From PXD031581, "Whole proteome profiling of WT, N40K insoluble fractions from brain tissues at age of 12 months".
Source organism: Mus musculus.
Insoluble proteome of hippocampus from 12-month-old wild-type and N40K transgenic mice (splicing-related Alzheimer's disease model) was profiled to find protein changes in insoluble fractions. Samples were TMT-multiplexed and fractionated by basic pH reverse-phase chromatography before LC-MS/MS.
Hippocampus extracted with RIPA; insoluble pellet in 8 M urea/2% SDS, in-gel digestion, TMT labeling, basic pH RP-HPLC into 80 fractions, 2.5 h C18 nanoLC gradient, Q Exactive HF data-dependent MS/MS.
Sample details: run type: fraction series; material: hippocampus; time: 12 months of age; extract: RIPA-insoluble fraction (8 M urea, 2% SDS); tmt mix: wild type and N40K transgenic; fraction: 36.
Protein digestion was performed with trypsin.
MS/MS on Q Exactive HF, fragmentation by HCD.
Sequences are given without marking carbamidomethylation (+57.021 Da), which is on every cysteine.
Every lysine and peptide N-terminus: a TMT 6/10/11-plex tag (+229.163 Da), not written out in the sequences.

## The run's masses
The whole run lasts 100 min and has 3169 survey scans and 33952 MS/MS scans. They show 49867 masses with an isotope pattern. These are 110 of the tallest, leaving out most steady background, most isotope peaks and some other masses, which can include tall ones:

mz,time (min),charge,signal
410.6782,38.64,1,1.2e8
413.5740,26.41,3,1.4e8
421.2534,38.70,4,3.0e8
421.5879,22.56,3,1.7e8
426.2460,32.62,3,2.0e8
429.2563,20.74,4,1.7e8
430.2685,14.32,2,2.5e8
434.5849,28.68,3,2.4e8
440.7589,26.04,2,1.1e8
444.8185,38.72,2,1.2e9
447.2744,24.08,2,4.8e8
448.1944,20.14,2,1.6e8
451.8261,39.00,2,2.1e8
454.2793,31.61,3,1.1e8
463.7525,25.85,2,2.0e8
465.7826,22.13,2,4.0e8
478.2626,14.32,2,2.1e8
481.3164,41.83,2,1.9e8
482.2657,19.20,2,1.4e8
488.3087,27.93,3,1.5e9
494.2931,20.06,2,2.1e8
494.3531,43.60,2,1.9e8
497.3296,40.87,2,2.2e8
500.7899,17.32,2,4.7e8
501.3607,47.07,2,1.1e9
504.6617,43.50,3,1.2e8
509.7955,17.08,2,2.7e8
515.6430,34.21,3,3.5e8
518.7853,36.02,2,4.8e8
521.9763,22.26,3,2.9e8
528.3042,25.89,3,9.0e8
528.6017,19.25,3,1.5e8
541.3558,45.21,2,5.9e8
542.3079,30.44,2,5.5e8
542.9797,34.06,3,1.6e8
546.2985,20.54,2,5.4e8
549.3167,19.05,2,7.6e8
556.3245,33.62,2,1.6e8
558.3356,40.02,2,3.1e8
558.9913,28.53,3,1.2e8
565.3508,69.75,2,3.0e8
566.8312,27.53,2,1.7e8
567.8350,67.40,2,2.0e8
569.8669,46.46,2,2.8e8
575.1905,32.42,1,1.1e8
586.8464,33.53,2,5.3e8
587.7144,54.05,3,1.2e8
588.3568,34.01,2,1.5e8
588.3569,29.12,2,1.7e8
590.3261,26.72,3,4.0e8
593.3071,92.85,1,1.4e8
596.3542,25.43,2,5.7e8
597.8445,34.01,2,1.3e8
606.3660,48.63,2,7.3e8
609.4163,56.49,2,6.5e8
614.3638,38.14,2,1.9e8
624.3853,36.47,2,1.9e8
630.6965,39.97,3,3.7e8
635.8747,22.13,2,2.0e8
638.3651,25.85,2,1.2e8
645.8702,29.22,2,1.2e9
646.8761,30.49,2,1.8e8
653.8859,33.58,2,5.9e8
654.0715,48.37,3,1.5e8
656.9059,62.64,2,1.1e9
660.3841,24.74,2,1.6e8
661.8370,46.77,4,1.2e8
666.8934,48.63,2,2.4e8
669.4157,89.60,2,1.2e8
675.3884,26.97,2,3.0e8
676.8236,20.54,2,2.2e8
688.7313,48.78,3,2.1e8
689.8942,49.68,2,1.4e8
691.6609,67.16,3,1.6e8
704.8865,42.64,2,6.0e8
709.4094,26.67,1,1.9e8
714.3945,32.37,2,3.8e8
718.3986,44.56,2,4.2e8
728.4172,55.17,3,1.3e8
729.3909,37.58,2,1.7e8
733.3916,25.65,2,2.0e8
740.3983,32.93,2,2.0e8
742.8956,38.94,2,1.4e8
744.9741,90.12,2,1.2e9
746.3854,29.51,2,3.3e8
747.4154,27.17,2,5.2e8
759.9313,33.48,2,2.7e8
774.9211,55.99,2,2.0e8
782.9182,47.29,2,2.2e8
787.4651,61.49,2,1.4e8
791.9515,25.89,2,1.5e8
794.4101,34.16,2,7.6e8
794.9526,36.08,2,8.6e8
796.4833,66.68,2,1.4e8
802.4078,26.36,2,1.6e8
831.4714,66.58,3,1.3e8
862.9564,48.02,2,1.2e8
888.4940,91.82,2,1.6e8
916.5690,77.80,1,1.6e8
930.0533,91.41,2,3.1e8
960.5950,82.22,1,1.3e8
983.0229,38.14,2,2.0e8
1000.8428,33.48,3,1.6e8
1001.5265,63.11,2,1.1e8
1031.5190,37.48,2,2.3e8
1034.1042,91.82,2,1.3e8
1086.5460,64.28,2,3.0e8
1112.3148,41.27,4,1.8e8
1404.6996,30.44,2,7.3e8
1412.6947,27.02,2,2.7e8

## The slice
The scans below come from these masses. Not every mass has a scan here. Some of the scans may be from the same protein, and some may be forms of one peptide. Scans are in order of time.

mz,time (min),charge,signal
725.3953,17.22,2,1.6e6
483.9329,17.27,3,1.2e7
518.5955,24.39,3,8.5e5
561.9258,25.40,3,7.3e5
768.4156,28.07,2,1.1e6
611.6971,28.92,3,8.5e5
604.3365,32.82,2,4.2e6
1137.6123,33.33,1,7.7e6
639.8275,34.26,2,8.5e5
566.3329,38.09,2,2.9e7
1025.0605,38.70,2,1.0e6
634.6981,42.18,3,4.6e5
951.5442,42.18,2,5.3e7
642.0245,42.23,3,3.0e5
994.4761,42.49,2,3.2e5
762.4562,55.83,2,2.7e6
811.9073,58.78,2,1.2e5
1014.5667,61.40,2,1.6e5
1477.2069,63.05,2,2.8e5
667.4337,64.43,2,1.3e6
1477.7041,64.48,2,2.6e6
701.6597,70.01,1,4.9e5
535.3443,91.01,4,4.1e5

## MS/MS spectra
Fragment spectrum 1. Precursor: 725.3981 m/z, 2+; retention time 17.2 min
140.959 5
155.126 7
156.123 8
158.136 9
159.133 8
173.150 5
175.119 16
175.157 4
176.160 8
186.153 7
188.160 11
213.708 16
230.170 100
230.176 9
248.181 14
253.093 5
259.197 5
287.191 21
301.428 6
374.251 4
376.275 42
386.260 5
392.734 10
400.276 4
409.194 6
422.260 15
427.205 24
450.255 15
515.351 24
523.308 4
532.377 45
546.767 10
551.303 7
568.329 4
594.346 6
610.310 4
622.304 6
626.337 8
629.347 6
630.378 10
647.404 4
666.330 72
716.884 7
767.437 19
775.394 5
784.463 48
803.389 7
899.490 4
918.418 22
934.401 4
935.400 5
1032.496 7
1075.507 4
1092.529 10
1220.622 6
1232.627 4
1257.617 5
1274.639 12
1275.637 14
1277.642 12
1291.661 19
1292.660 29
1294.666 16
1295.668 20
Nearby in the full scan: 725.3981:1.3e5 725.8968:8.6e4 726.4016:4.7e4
Ranked matches: {"GYTDHDRK": 0.99}
Identified fragments:
230.170	cleaved tag
666.330	b4
784.463	y4
532.377	y2
376.275	y1
515.351	y2-NH3
918.418	b6
287.191	b1
767.437	y4-NH3
450.255	b2
422.260	a2
392.734	y4++
630.378	y3-NH3
716.884	parent-NH3++
803.389	b5
551.303	b3
409.194	int. HDR
259.197	a1
253.093	int. DH
775.394	a5
523.308	a3
647.404	y3
899.490	y5

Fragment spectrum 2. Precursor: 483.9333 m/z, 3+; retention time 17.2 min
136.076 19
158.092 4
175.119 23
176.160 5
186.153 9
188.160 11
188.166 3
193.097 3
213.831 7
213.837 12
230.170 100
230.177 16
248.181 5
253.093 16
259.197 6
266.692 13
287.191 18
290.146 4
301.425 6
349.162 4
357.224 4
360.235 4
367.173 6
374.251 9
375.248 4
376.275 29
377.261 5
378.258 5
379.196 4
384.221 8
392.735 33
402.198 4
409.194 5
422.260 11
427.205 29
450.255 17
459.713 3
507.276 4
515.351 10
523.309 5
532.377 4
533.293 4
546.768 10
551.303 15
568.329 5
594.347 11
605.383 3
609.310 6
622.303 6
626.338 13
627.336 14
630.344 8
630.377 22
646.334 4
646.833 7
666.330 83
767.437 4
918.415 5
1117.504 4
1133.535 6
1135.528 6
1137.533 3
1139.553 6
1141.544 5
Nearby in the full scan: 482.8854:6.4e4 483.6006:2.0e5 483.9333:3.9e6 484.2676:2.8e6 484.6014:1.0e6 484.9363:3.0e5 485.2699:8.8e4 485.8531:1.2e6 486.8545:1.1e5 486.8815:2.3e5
The same neutral mass as scan 1, in a different charge state and at about the same time. Recurring here: that scan's b1, b2, b3, b4, b6, y1, y2 and y4++.
Ranked matches: {"GYTDHDRK": 0.99}
Identified fragments:
230.170	cleaved tag
666.330	b4
392.735	y4++
376.275	y1
630.377	y3-NH3
136.076	imm Y
287.191	b1
450.255	b2
253.093	int. DH
551.303	b3
266.692	y2++
422.260	a2
515.351	y2-NH3
384.221	y4-NH3++
259.197	a1
409.194	int. HDR
523.309	a3
918.415	b6
532.377	y2
533.293	b3-H2O
767.437	y4-NH3
402.198	b5++
459.713	b6++

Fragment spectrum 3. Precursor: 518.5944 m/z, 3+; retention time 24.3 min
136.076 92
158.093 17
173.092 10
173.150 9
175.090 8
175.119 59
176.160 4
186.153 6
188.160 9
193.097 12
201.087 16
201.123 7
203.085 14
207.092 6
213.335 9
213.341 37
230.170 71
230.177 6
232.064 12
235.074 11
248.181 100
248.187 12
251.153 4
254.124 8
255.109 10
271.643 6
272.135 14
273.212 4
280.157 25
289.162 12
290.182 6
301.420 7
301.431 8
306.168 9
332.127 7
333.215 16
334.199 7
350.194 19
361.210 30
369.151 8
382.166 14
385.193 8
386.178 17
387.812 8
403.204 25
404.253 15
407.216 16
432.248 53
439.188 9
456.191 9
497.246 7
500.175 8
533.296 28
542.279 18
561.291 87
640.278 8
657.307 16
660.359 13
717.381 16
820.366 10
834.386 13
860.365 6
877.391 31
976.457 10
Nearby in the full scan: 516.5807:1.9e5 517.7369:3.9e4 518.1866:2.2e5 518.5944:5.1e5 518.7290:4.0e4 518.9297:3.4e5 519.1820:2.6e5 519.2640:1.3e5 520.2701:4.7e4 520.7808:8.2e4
Ranked matches: {"MAEVGYDRNNR": 0.99}
Identified fragments:
136.076	imm Y
561.291	b3
230.170	cleaved tag
175.119	y1
432.248	b2
877.391	y7-NH3
361.210	b1
533.296	a3
280.157	y4++
403.204	y3
542.279	y4-NH3
158.093	y1-NH3
386.178	y3-NH3
657.307	y5-NH3
333.215	a1
201.087	int. AE
717.381	b5
404.253	a2
272.135	y2-NH3
660.359	b4
289.162	y2
976.457	y8-NH3
820.366	y6-NH3
173.092	int. AE-CO
385.193	y3-H2O
497.246	y8++
271.643	y4-NH3++

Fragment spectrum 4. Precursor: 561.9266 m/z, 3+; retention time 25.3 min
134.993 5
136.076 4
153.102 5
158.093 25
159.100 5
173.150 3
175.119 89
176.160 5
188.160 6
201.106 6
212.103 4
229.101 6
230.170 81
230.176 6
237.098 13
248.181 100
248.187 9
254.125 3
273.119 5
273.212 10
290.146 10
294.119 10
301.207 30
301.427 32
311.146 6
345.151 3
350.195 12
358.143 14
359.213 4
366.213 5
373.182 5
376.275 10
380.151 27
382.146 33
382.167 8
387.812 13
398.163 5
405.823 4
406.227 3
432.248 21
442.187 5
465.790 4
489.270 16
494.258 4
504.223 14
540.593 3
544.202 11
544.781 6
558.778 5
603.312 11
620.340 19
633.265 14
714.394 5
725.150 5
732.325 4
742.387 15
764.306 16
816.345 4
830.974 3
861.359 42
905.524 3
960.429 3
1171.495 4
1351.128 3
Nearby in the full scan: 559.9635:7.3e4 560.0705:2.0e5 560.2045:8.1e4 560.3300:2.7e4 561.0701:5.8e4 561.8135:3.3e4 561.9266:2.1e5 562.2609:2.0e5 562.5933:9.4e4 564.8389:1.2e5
Ranked matches: {"AMGNRPMEM(ox)MDR": 0.75, "AMGNRPMEMM(ox)DR": 0.25}
Identified fragments under the best match:
175.119	y1
230.170	cleaved tag
861.359	y7-CH4SO
301.207	b1
158.093	y1-NH3
432.248	b2
764.306	y6-CH4SO
489.270	b3
742.387	b5-NH3
358.143	int. PME
633.265	y5-CH4SO
504.223	y4-CH4SO
603.312	b4
273.212	a1
290.146	y2
558.778	b8++
273.119	y2-NH3
494.258	b7++
540.593	parent-CH4SO+++

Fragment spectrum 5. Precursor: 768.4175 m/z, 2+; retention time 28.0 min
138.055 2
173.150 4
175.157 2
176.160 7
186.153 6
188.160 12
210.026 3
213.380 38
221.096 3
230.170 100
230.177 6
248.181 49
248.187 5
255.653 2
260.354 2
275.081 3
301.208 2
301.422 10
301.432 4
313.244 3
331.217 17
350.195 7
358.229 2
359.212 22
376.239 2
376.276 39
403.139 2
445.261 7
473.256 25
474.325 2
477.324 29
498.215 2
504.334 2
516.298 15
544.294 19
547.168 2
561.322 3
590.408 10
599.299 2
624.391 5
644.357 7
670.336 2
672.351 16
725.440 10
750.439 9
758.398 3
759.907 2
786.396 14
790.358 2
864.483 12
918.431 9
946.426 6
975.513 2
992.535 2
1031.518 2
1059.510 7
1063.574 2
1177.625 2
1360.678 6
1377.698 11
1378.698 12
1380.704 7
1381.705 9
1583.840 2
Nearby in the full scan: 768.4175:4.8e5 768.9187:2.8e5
Ranked matches: {"ENAQNCLTK": 0.99}
Identified fragments:
230.170	cleaved tag
376.276	y1
477.324	y2
473.256	b2
359.212	b1
544.294	b3
331.217	a1
672.351	b4
516.298	a3
786.396	b5
864.483	y5
590.408	y3
750.439	y4
918.431	a6
1059.510	b7
445.261	a2
644.357	a4
946.426	b6
758.398	a5
275.081	int. NC
1177.625	y8
975.513	y6-NH3
1063.574	y7
403.139	int. QNC
992.535	y6
1031.518	a7
759.907	parent-NH3++

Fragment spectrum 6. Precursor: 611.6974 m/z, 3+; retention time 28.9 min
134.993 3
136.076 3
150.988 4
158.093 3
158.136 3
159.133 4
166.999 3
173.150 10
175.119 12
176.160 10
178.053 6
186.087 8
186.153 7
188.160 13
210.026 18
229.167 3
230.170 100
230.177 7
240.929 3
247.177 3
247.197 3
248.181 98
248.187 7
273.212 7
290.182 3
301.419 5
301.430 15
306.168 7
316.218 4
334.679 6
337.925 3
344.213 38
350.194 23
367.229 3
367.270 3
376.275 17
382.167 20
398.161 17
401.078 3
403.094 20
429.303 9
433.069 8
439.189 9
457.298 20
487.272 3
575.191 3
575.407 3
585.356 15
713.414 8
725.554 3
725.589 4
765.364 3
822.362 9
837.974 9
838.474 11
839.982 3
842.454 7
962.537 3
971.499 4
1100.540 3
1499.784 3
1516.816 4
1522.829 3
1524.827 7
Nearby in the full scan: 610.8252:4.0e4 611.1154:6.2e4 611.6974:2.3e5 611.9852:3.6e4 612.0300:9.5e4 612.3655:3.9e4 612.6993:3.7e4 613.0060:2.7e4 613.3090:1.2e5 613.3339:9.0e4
Ranked matches: {"NLQQEEEKK": 0.99}
Identified fragments:
230.170	cleaved tag
344.213	b1
457.298	b2
376.275	y1
585.356	b3
429.303	a2
713.414	b4
842.454	b5
971.499	b6
316.218	a1
1100.540	b7
367.270	y2++

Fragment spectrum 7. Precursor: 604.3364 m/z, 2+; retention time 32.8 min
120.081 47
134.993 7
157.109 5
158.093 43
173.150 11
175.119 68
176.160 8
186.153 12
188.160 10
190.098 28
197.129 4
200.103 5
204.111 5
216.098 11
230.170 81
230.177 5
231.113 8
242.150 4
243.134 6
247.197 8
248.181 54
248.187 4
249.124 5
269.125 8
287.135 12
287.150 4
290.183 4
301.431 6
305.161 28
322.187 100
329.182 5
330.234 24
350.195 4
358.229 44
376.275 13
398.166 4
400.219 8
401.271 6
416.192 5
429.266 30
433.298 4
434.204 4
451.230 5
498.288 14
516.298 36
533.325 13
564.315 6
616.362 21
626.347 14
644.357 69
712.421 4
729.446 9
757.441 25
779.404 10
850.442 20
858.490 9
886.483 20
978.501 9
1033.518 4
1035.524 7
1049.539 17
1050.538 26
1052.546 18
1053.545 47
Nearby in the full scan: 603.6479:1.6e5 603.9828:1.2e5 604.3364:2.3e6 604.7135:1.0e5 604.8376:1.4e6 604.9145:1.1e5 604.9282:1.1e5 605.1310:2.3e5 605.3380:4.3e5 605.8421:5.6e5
Ranked matches: {"QASQLEFR": 0.99}
Identified fragments:
322.187	y2
230.170	cleaved tag
644.357	b4
175.119	y1
120.081	imm F
358.229	b1
158.093	y1-NH3
516.298	b3
429.266	b2
305.161	y2-NH3
757.441	b5
330.234	a1
616.362	a4
850.442	y7
886.483	b6
498.288	b3-H2O
626.347	b4-H2O
287.135	int. ASQ
216.098	int. SQ
779.404	y6
729.446	a5
858.490	a6
400.219	int. ASQL
269.125	int. ASQ-H2O
401.271	a2
243.134	int. LE
564.315	y4
451.230	y3
329.182	int. SQL
157.109	y1-H2O
242.150	int. QL
434.204	y3-NH3

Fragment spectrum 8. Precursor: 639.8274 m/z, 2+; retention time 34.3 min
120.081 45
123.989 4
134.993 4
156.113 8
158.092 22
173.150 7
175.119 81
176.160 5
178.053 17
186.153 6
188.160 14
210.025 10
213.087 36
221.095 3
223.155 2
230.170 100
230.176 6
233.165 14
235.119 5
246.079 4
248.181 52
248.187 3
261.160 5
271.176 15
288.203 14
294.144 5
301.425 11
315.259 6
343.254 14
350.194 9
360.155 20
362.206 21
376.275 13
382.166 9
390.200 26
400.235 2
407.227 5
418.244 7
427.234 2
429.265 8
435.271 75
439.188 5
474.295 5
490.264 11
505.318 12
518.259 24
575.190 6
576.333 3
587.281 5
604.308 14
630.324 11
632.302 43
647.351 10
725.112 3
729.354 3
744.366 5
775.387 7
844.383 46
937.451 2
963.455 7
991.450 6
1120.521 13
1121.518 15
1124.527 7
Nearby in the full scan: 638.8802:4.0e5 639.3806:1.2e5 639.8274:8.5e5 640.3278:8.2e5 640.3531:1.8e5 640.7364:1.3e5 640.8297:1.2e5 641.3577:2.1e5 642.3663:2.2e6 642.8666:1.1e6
Ranked matches: {"CQNPDFLR": 0.99}
Identified fragments:
230.170	cleaved tag
175.119	y1
435.271	y3
844.383	b5
120.081	imm F
632.302	b3
213.087	int. PD
390.200	b1
518.259	b2
158.092	y1-NH3
362.206	a1
360.155	int. PDF
271.176	y2-NH3
233.165	int. FL-CO
604.308	a3
288.203	y2
490.264	a2
630.324	y5-NH3
647.351	y5
418.244	y3-NH3
963.455	a6
991.450	b6
744.366	y6-NH3
261.160	int. FL
729.354	b4

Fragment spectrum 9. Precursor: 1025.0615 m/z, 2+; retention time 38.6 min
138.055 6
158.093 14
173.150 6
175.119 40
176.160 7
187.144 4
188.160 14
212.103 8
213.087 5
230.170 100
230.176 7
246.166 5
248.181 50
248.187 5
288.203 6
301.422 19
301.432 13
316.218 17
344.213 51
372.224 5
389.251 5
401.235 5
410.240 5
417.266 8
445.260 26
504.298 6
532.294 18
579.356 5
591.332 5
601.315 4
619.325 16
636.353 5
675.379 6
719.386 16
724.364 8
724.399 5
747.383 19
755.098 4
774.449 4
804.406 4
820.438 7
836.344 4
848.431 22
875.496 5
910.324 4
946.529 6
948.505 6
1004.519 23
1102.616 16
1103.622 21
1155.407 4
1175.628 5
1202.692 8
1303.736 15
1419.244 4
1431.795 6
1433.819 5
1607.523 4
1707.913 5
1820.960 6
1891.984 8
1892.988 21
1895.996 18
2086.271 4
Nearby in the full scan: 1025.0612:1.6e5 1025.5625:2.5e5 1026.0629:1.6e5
Ranked matches: {"NTSSQTVGVATVGTQTIR": 0.99}
Identified fragments:
230.170	cleaved tag
344.213	b1
175.119	y1
445.260	b2
1004.519	b8
848.431	b6
1103.622	y11 isotope
747.383	b5
532.294	b3
316.218	a1
619.325	b4
719.386	a5
1102.616	y11
158.093	y1-NH3
417.266	a2
820.438	a6
946.529	y9
675.379	y6
288.203	y2
504.298	a3
372.224	y3-NH3
591.332	a4
875.496	y8
389.251	y3
601.315	b4-H2O
774.449	y7

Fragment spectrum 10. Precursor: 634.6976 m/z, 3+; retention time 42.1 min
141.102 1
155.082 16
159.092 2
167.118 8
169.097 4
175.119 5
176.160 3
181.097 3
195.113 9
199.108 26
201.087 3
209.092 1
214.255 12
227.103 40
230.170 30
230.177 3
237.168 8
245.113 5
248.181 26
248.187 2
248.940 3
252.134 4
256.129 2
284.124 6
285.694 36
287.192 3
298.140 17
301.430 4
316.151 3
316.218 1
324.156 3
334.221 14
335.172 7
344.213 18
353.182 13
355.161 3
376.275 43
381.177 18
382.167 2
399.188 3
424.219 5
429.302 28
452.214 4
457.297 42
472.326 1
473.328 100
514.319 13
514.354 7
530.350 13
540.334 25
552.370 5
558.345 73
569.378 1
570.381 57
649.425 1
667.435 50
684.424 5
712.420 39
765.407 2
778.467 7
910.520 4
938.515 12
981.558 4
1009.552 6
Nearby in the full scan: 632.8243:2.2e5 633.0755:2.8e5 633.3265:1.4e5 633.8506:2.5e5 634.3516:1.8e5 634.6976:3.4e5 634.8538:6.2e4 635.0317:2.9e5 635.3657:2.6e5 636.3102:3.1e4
Ranked matches: {"GGITPGPEAPEPPPK": 0.99}
Identified fragments:
473.328	y2
558.345	b4
570.381	y3
667.435	y4
376.275	y1
457.297	b3
227.103	int. PE
712.420	b6
285.694	y3++
230.170	cleaved tag
429.302	a3
199.108	int. TP
540.334	b4-H2O
344.213	b2
381.177	int. PGPE
298.140	int. PEA
155.082	int. PG
334.221	y4++
530.350	a4
353.182	int. TPGP
938.515	b8
195.113	int. PP
167.118	int. PP-CO
237.168	y2++
778.467	y5-H2O
284.124	int. GPE
1009.552	b9
684.424	a6
552.370	y3-H2O
981.558	a9
169.097	int. AP
252.134	int. PGP
452.214	int. PGPEA
910.520	a8
324.156	int. PEP
287.192	b1
181.097	int. TP-H2O
355.161	int. GPEA
201.087	int. EA
256.129	int. TPG
209.092	int. PE-H2O
316.218	a2
141.102	int. AP-CO
649.425	y4-H2O

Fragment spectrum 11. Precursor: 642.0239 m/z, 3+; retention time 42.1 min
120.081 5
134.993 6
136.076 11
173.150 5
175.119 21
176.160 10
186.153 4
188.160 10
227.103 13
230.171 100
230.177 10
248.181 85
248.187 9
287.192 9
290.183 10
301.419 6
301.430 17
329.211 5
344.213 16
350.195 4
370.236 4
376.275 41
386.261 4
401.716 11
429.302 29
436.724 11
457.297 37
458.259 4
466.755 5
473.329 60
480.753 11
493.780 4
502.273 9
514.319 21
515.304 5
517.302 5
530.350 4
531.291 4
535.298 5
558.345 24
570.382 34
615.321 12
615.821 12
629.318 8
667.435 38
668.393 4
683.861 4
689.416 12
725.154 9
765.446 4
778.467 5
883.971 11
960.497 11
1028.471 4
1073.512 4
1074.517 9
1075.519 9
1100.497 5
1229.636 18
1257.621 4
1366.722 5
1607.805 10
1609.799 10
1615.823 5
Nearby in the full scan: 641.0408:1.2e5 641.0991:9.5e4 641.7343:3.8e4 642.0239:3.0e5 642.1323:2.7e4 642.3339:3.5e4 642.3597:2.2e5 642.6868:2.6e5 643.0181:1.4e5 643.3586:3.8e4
Relative to scan 10, this peptide measures about 21.98 Da heavier. Recurring here: scan 10's b1, b2, b3, b4, y1, y2, y3 and y4. Shifted by that mass: scan 10's b8 to 960.497.
Ranked matches: {"GGITPGPEAPEPPPK with a sodium ion in place of a proton (+21.982 Da); the site is not settled": 0.90}
Identified fragments:
230.171	cleaved tag
473.329	y2
376.275	y1
667.435	y4
457.297	b3
570.382	y3
429.302	a3
558.345	b4
1229.636	a11
344.213	b2
960.497	b8
287.192	b1
778.467	y5-H2O
1366.722	y11
530.350	a4
683.861	y11++
1257.621	b11

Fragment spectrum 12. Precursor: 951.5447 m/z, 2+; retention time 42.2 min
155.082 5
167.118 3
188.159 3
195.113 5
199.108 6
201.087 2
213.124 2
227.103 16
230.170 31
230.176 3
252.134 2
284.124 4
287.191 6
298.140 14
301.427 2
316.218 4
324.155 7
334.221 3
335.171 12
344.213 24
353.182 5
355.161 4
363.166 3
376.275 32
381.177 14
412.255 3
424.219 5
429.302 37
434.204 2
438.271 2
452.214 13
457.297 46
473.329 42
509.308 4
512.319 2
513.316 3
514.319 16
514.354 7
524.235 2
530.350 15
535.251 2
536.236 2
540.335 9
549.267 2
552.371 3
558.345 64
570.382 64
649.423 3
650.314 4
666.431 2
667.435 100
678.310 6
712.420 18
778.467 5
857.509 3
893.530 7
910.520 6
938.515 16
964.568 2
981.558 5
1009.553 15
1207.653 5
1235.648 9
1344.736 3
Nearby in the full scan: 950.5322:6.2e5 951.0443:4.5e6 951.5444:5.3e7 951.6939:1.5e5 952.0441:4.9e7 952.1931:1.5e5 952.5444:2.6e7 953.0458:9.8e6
Same neutral mass as scan 10, at another charge and at about the same time. Recurring here: that scan's b4, b6, b8, b9, y1, y2, y3 and y4.
Ranked matches: {"GGITPGPEAPEPPPK": 0.99}
Identified fragments:
667.435	y4
570.382	y3
558.345	b4
457.297	b3
473.329	y2
429.302	a3
376.275	y1
230.170	cleaved tag
344.213	b2
712.420	b6
227.103	int. PE
938.515	b8
1009.553	b9
530.350	a4
381.177	int. PGPE
298.140	int. PEA
452.214	int. PGPEA
540.335	b4-H2O
1235.648	b11
893.530	y6
324.155	int. PEP
199.108	int. TP
287.191	b1
910.520	a8
981.558	a9
195.113	int. PP
155.082	int. PG
353.182	int. TPGP
778.467	y5-H2O
1207.653	a11
284.124	int. GPE
316.218	a2
355.161	int. GPEA
167.118	int. PP-CO
552.371	y3-H2O
1344.736	y11
649.423	y4-H2O
252.134	int. PGP
964.568	y7
549.267	int. PGPEAP
524.235	int. PEAPE
201.087	int. EA

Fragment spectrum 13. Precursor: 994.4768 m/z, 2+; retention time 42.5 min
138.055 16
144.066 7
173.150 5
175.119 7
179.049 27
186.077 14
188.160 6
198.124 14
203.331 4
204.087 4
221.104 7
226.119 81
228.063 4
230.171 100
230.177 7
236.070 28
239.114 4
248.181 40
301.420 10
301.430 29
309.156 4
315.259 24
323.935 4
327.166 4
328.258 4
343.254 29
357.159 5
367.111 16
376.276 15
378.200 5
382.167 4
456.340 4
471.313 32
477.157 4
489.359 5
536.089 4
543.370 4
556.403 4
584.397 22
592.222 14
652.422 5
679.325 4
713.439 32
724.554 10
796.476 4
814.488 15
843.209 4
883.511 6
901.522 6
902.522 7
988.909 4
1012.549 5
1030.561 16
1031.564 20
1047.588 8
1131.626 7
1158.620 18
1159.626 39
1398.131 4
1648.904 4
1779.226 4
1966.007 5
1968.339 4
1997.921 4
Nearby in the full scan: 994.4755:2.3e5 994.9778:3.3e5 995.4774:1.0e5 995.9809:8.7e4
Ranked matches: {"IQLETSEQHTPQMGC": 0.99}
Identified fragments:
230.171	cleaved tag
713.439	b4
471.313	b2
343.254	b1
236.070	y2
179.049	y1
315.259	a1
584.397	b3
1031.564	b7 isotope
1158.620	b8
1030.561	b7
367.111	y3
814.488	b5
592.222	y5
901.522	b6
883.511	b6-H2O
357.159	int. PQM
1012.549	b7-H2O
796.476	b5-H2O
309.156	int. TPQ-H2O
556.403	a3
327.166	int. TPQ
477.157	y4-H2O

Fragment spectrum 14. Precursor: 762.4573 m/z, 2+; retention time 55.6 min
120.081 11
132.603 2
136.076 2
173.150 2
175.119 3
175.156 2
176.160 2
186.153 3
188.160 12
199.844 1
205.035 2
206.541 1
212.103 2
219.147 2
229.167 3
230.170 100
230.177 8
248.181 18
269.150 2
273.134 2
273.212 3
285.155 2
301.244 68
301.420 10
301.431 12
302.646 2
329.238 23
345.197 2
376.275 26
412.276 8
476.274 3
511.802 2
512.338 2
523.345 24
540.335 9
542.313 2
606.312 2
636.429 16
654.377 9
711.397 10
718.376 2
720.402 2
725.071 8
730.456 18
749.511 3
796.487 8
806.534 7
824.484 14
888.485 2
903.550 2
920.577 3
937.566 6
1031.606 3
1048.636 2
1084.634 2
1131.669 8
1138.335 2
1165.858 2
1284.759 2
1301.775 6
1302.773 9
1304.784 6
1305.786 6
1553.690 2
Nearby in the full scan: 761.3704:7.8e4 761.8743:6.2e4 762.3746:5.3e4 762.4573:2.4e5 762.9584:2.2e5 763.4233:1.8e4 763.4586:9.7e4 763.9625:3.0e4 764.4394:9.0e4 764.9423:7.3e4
Ranked matches: {"VM(ox)QNGLLFK": 0.99}
Identified fragments:
230.170	cleaved tag
301.244	a1
376.275	y1
523.345	y2
329.238	b1
730.456	parent-CH4SO++
636.429	y3
824.484	b6-CH4SO
120.081	imm F
711.397	b5-CH4SO
654.377	b4-CH4SO
540.335	b3-CH4SO
1131.669	y8-CH4SO
412.276	b2-CH4SO
806.534	y5
937.566	b7-CH4SO
920.577	y6
749.511	y4
1031.606	y7-NH3
476.274	b2
1084.634	b8-CH4SO
285.155	int. NGL
1048.636	y7
903.550	y6-NH3
718.376	b4
888.485	b6

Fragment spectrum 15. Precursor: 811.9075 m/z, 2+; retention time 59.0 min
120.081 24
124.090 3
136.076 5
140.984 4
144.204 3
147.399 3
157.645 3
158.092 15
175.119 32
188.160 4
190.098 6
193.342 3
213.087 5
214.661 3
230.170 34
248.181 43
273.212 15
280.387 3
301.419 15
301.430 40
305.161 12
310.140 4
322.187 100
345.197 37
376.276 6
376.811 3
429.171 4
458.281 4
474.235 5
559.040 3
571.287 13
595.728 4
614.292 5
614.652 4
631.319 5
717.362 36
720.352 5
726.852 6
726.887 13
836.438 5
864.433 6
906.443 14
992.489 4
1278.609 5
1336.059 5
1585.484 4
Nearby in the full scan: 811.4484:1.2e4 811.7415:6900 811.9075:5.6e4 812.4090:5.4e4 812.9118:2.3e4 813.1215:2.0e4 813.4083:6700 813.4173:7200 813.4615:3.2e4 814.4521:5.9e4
Ranked matches: {"DLGSDFQPPDFR": 0.99}
Identified fragments:
322.187	y2
345.197	b1
717.362	b5
230.170	cleaved tag
175.119	y1
120.081	imm F
158.092	y1-NH3
906.443	y7
305.161	y2-NH3
864.433	b6
614.292	y5-NH3
631.319	y5
1278.609	y11
836.438	a6
213.087	int. PD
458.281	b2
310.140	int. PPD
992.489	b7

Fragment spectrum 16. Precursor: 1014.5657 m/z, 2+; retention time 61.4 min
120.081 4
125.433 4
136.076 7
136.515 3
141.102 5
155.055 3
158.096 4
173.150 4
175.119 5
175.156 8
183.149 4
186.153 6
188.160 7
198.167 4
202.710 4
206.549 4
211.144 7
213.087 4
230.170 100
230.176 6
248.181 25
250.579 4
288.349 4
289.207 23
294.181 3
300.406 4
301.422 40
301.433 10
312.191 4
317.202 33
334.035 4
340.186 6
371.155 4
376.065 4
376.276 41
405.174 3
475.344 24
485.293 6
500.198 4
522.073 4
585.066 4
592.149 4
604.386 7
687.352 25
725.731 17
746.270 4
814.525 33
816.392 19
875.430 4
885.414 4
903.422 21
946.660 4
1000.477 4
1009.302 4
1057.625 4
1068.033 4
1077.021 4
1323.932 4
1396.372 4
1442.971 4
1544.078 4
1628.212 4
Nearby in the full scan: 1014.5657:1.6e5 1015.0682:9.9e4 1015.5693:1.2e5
Ranked matches: {"SPASDESPLTPLEVK": 0.99}
Identified fragments:
230.170	cleaved tag
376.276	y1
814.525	y5
317.202	b1
687.352	b5
475.344	y2
289.207	a1
903.422	b7
816.392	b6
604.386	y3
485.293	b3
340.186	int. PLE
1000.477	b8
312.191	int. PLT
500.198	int. PASDE
875.430	a7
885.414	b7-H2O
371.155	int. PASD
294.181	int. PLT-H2O

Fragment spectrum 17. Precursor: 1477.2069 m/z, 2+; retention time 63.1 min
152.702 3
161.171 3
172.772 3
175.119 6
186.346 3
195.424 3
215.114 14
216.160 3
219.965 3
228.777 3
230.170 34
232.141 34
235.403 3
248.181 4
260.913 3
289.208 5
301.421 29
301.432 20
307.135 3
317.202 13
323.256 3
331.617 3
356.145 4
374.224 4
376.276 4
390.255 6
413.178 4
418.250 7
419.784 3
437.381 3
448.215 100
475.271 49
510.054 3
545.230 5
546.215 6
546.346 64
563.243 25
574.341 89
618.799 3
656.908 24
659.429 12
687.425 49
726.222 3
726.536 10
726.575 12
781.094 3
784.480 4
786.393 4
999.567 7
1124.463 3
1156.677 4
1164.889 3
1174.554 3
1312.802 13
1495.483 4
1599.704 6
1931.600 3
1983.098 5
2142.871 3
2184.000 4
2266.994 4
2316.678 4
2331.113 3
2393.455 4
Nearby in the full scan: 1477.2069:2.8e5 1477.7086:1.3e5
Ranked matches: {"STGVLPTNPEESWQVYSSAQDSEGR": 0.99}
Identified fragments:
448.215	y4
574.341	b4
546.346	a4
687.425	b5
475.271	b3
232.141	y2
230.170	cleaved tag
563.243	y5
215.114	y2-NH3
317.202	b1
659.429	a5
999.567	b8
418.250	b2
390.255	a2
175.119	y1
546.215	y5-NH3
1599.704	y14
289.208	a1
545.230	y5-H2O
784.480	b6
356.145	int. PEE
2266.994	y20

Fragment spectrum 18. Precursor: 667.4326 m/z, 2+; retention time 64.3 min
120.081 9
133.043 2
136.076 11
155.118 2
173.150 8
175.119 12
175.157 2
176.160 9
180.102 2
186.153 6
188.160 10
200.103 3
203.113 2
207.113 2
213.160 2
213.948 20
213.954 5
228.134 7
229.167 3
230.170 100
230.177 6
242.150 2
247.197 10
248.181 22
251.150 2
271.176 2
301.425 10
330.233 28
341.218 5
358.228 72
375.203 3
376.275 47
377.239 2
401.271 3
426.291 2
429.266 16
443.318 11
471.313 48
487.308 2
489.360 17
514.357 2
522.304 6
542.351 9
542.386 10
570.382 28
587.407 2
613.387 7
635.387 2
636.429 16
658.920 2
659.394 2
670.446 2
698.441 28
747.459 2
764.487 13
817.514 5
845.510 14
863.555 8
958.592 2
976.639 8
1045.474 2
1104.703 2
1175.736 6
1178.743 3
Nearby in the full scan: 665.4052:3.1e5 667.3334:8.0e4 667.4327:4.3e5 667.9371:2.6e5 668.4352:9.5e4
Ranked matches: {"QLVQFIK": 0.99}
Identified fragments:
230.170	cleaved tag
358.228	b1
471.313	b2
376.275	y1
330.233	a1
570.382	b3
698.441	b4
489.360	y2
636.429	y3
845.510	b5
764.487	y4
443.318	a2
542.386	a3
120.081	imm F
863.555	y5
976.639	y6
228.134	int. VQ
341.218	int. LVQ
817.514	a5
375.203	int. VQF
213.160	int. LV
670.446	a4
958.592	b6
747.459	y4-NH3
658.920	parent-NH3++

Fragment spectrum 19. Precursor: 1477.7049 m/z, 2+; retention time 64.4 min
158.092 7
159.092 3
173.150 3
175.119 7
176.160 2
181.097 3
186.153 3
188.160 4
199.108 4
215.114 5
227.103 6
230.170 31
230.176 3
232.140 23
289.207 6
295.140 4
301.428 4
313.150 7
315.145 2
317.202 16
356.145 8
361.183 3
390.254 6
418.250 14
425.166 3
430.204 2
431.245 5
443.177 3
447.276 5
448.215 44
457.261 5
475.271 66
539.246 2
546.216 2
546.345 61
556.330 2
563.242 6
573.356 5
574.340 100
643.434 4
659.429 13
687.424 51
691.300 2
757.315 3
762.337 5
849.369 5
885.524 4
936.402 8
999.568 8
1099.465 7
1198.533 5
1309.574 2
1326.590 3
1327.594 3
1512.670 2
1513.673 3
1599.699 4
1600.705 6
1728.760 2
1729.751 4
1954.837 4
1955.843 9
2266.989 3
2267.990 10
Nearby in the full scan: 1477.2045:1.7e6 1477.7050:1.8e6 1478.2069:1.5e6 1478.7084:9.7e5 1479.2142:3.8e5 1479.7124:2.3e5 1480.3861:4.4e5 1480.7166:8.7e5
Ranked matches: {"STGVLPTNPEESWQVYSSAQDSEGR at M+1": 0.90}
Identified fragments:
574.340	b4
475.271	b3
546.345	a4
687.424	b5
448.215	y4
230.170	cleaved tag
232.140	y2
317.202	b1
418.250	b2
659.429	a5
2267.990	y20 isotope
1955.843	y17 isotope
936.402	y9
356.145	int. PEE
999.568	b8
175.119	y1
1099.465	y10
313.150	int. PTN
158.092	y1-NH3
289.207	a1
390.254	a2
1600.705	y14 isotope
227.103	int. PE
563.242	y5
1198.533	y11
457.261	b3-H2O
447.276	a3
849.369	y8
215.114	y2-NH3
762.337	y7
295.140	int. PTN-H2O
199.108	int. PT
1729.751	y15 isotope
1599.699	y14
1954.837	y17
885.524	b7
181.097	int. PT-H2O
443.177	int. PEES
361.183	y3
757.315	int. PEESWQ
1513.673	y13 isotope
2266.989	y20
1327.594	y12 isotope
159.092	imm W
1326.590	y12
539.246	int. PTNPE
691.300	y6
315.145	int. WQ
556.330	b4-H2O
430.204	y4-H2O
546.216	y5-NH3
1512.670	y13
1728.760	y15
1309.574	y12-NH3

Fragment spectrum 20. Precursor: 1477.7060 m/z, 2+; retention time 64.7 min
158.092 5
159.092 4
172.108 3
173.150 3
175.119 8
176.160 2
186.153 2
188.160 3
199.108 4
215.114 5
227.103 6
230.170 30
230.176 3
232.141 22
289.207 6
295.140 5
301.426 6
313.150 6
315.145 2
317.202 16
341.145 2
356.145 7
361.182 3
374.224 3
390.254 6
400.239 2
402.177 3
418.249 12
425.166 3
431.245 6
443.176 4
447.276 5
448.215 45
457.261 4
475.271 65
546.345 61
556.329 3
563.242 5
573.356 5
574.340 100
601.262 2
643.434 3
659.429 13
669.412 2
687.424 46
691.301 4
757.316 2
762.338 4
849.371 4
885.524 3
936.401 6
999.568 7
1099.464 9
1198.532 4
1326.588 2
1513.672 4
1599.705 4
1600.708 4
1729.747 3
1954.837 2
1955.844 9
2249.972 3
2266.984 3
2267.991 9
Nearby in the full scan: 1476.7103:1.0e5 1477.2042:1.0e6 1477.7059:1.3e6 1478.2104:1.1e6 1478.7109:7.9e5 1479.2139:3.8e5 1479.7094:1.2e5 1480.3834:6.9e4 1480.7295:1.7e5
Ranked matches: {"STGVLPTNPEESWQVYSSAQDSEGR at M+1": 0.90}
Identified fragments:
574.340	b4
475.271	b3
546.345	a4
687.424	b5
448.215	y4
230.170	cleaved tag
232.141	y2
317.202	b1
659.429	a5
418.249	b2
2267.991	y20 isotope
1955.844	y17 isotope
1099.464	y10
175.119	y1
999.568	b8
356.145	int. PEE
390.254	a2
936.401	y9
289.207	a1
313.150	int. PTN
227.103	int. PE
158.092	y1-NH3
447.276	a3
563.242	y5
215.114	y2-NH3
295.140	int. PTN-H2O
849.371	y8
457.261	b3-H2O
1600.708	y14 isotope
1198.532	y11
762.338	y7
1599.705	y14
159.092	imm W
443.176	int. PEES
199.108	int. PT
691.301	y6
885.524	b7
361.182	y3
556.329	b4-H2O
2266.984	y20
2249.972	y20-NH3
402.177	int. SWQ
1326.588	y12
1954.837	y17
757.316	int. PEESWQ
400.239	b2-H2O
315.145	int. WQ
669.412	b5-H2O
341.145	int. NPE

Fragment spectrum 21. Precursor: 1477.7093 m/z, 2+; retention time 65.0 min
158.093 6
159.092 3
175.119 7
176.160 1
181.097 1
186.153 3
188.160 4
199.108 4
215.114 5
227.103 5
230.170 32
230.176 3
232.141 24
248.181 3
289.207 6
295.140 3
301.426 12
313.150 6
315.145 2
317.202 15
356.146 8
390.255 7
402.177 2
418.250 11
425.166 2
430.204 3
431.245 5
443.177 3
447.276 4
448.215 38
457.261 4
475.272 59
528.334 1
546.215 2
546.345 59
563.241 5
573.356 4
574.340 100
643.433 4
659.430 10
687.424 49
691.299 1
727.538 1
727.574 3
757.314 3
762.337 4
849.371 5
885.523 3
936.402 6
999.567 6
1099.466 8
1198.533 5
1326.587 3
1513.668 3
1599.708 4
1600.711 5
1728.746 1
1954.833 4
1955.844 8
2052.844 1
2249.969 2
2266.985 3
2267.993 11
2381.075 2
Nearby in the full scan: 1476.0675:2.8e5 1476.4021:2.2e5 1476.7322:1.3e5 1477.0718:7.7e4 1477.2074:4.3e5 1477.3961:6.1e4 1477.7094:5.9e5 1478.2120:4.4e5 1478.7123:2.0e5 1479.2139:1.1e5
Ranked matches: {"STGVLPTNPEESWQVYSSAQDSEGR at M+1": 0.99}
Identified fragments:
574.340	b4
475.272	b3
546.345	a4
687.424	b5
448.215	y4
230.170	cleaved tag
232.141	y2
317.202	b1
418.250	b2
2267.993	y20 isotope
659.430	a5
1955.844	y17 isotope
356.146	int. PEE
1099.466	y10
175.119	y1
390.255	a2
289.207	a1
999.567	b8
158.093	y1-NH3
313.150	int. PTN
936.402	y9
227.103	int. PE
215.114	y2-NH3
1600.711	y14 isotope
1198.533	y11
849.371	y8
563.241	y5
1599.708	y14
447.276	a3
762.337	y7
457.261	b3-H2O
199.108	int. PT
1954.833	y17
885.523	b7
295.140	int. PTN-H2O
159.092	imm W
430.204	y4-H2O
1326.587	y12
443.177	int. PEES
757.314	int. PEESWQ
2266.985	y20
546.215	y5-NH3
315.145	int. WQ
402.177	int. SWQ
2249.969	y20-NH3
181.097	int. PT-H2O
1728.746	y15
691.299	y6

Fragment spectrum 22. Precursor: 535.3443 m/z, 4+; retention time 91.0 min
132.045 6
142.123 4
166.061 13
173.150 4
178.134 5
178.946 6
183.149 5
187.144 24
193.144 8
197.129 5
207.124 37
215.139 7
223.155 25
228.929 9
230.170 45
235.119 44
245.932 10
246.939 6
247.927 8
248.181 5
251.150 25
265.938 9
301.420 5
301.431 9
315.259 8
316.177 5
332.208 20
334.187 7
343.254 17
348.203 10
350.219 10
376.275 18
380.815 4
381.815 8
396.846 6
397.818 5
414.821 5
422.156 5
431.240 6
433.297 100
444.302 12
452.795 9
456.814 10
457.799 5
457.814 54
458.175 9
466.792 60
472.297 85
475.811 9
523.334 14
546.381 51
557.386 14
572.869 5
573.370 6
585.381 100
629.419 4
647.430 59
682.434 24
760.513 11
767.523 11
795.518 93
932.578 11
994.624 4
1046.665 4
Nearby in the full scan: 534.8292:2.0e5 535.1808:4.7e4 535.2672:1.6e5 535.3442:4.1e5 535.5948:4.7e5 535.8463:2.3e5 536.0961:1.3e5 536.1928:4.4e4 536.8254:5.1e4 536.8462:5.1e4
Ranked matches: {"IEIPIHIVPHITIGK": 0.99}
Identified fragments:
433.297	y2
585.381	b3
795.518	b5
472.297	b2
466.792	b6++
647.430	y4
546.381	y3
230.170	cleaved tag
235.119	int. PH
207.124	int. PH-CO
223.155	int. IH-CO
251.150	int. IH
187.144	int. IT-CO
682.434	b4
376.275	y1
343.254	b1
523.334	b7++
557.386	a3
444.302	a2
932.578	b6
760.513	y5
767.523	a5
350.219	int. HIV
348.203	int. PIH
315.259	a1
334.187	int. VPH
215.139	int. IT
573.370	b8++ isotope
572.869	b8++
197.129	int. VP
629.419	y4-H2O
994.624	y7

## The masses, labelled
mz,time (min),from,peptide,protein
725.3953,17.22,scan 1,GYTDHDRK,Pde2a
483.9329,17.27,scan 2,GYTDHDRK,Pde2a
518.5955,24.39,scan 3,MAEVGYDRNNR,Pde2a
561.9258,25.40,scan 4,AMGNRPMEM(ox)MDR (site uncertain),Pde2a
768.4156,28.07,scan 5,ENAQNCLTK,Unc80
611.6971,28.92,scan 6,NLQQEEEKK,Unc80
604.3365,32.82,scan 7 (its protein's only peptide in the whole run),QASQLEFR,Sestd1 (rests on one peptide)
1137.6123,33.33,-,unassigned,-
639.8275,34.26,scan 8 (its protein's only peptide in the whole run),CQNPDFLR,Slit1 (rests on one peptide)
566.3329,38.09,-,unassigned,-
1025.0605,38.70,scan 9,NTSSQTVGVATVGTQTIR,Mtcl2
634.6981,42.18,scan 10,GGITPGPEAPEPPPK,Dlgap4
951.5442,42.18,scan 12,GGITPGPEAPEPPPK,Dlgap4
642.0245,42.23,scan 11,GGITPGPEAPEPPPK with a sodium ion in place of a proton (+21.982 Da) (unlocalised),Dlgap4
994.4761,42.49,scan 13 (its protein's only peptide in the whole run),IQLETSEQHTPQMGC,Rap1gap (rests on one peptide)
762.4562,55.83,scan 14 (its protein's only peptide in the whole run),VM(ox)QNGLLFK,Gpd1l (rests on one peptide)
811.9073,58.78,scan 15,DLGSDFQPPDFR,Mtcl2
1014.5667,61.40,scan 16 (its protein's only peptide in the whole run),SPASDESPLTPLEVK,Myo16 (rests on one peptide)
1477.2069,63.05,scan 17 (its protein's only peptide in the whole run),STGVLPTNPEESWQVYSSAQDSEGR,Olfm1 (rests on one peptide)
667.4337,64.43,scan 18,QLVQFIK,Unc80
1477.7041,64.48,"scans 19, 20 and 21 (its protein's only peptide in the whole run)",STGVLPTNPEESWQVYSSAQDSEGR at M+1,Olfm1 (rests on one peptide)
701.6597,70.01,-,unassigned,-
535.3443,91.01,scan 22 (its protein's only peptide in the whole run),IEIPIHIVPHITIGK,Brcc3 (rests on one peptide)

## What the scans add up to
- Scans 1, 2, 3 and 4: 3 peptides of cGMP-dependent 3',5'-cyclic phosphodiesterase (Pde2a, Q922S4). These scans cover residues 216-223, 782-792 and 838-849 of its 939 residues.
- Scans 5, 6 and 18: 3 peptides of Protein unc-80 homolog (Unc80, Q8BLN6). These scans cover residues 828-836, 936-942 and 1805-1813 of its 3326 residues.
- Scans 9 and 15: 2 peptides of Microtubule cross-linking factor 2 (Mtcl2, E1U8D0). These scans cover residues 762-773 and 1362-1379 of its 1654 residues.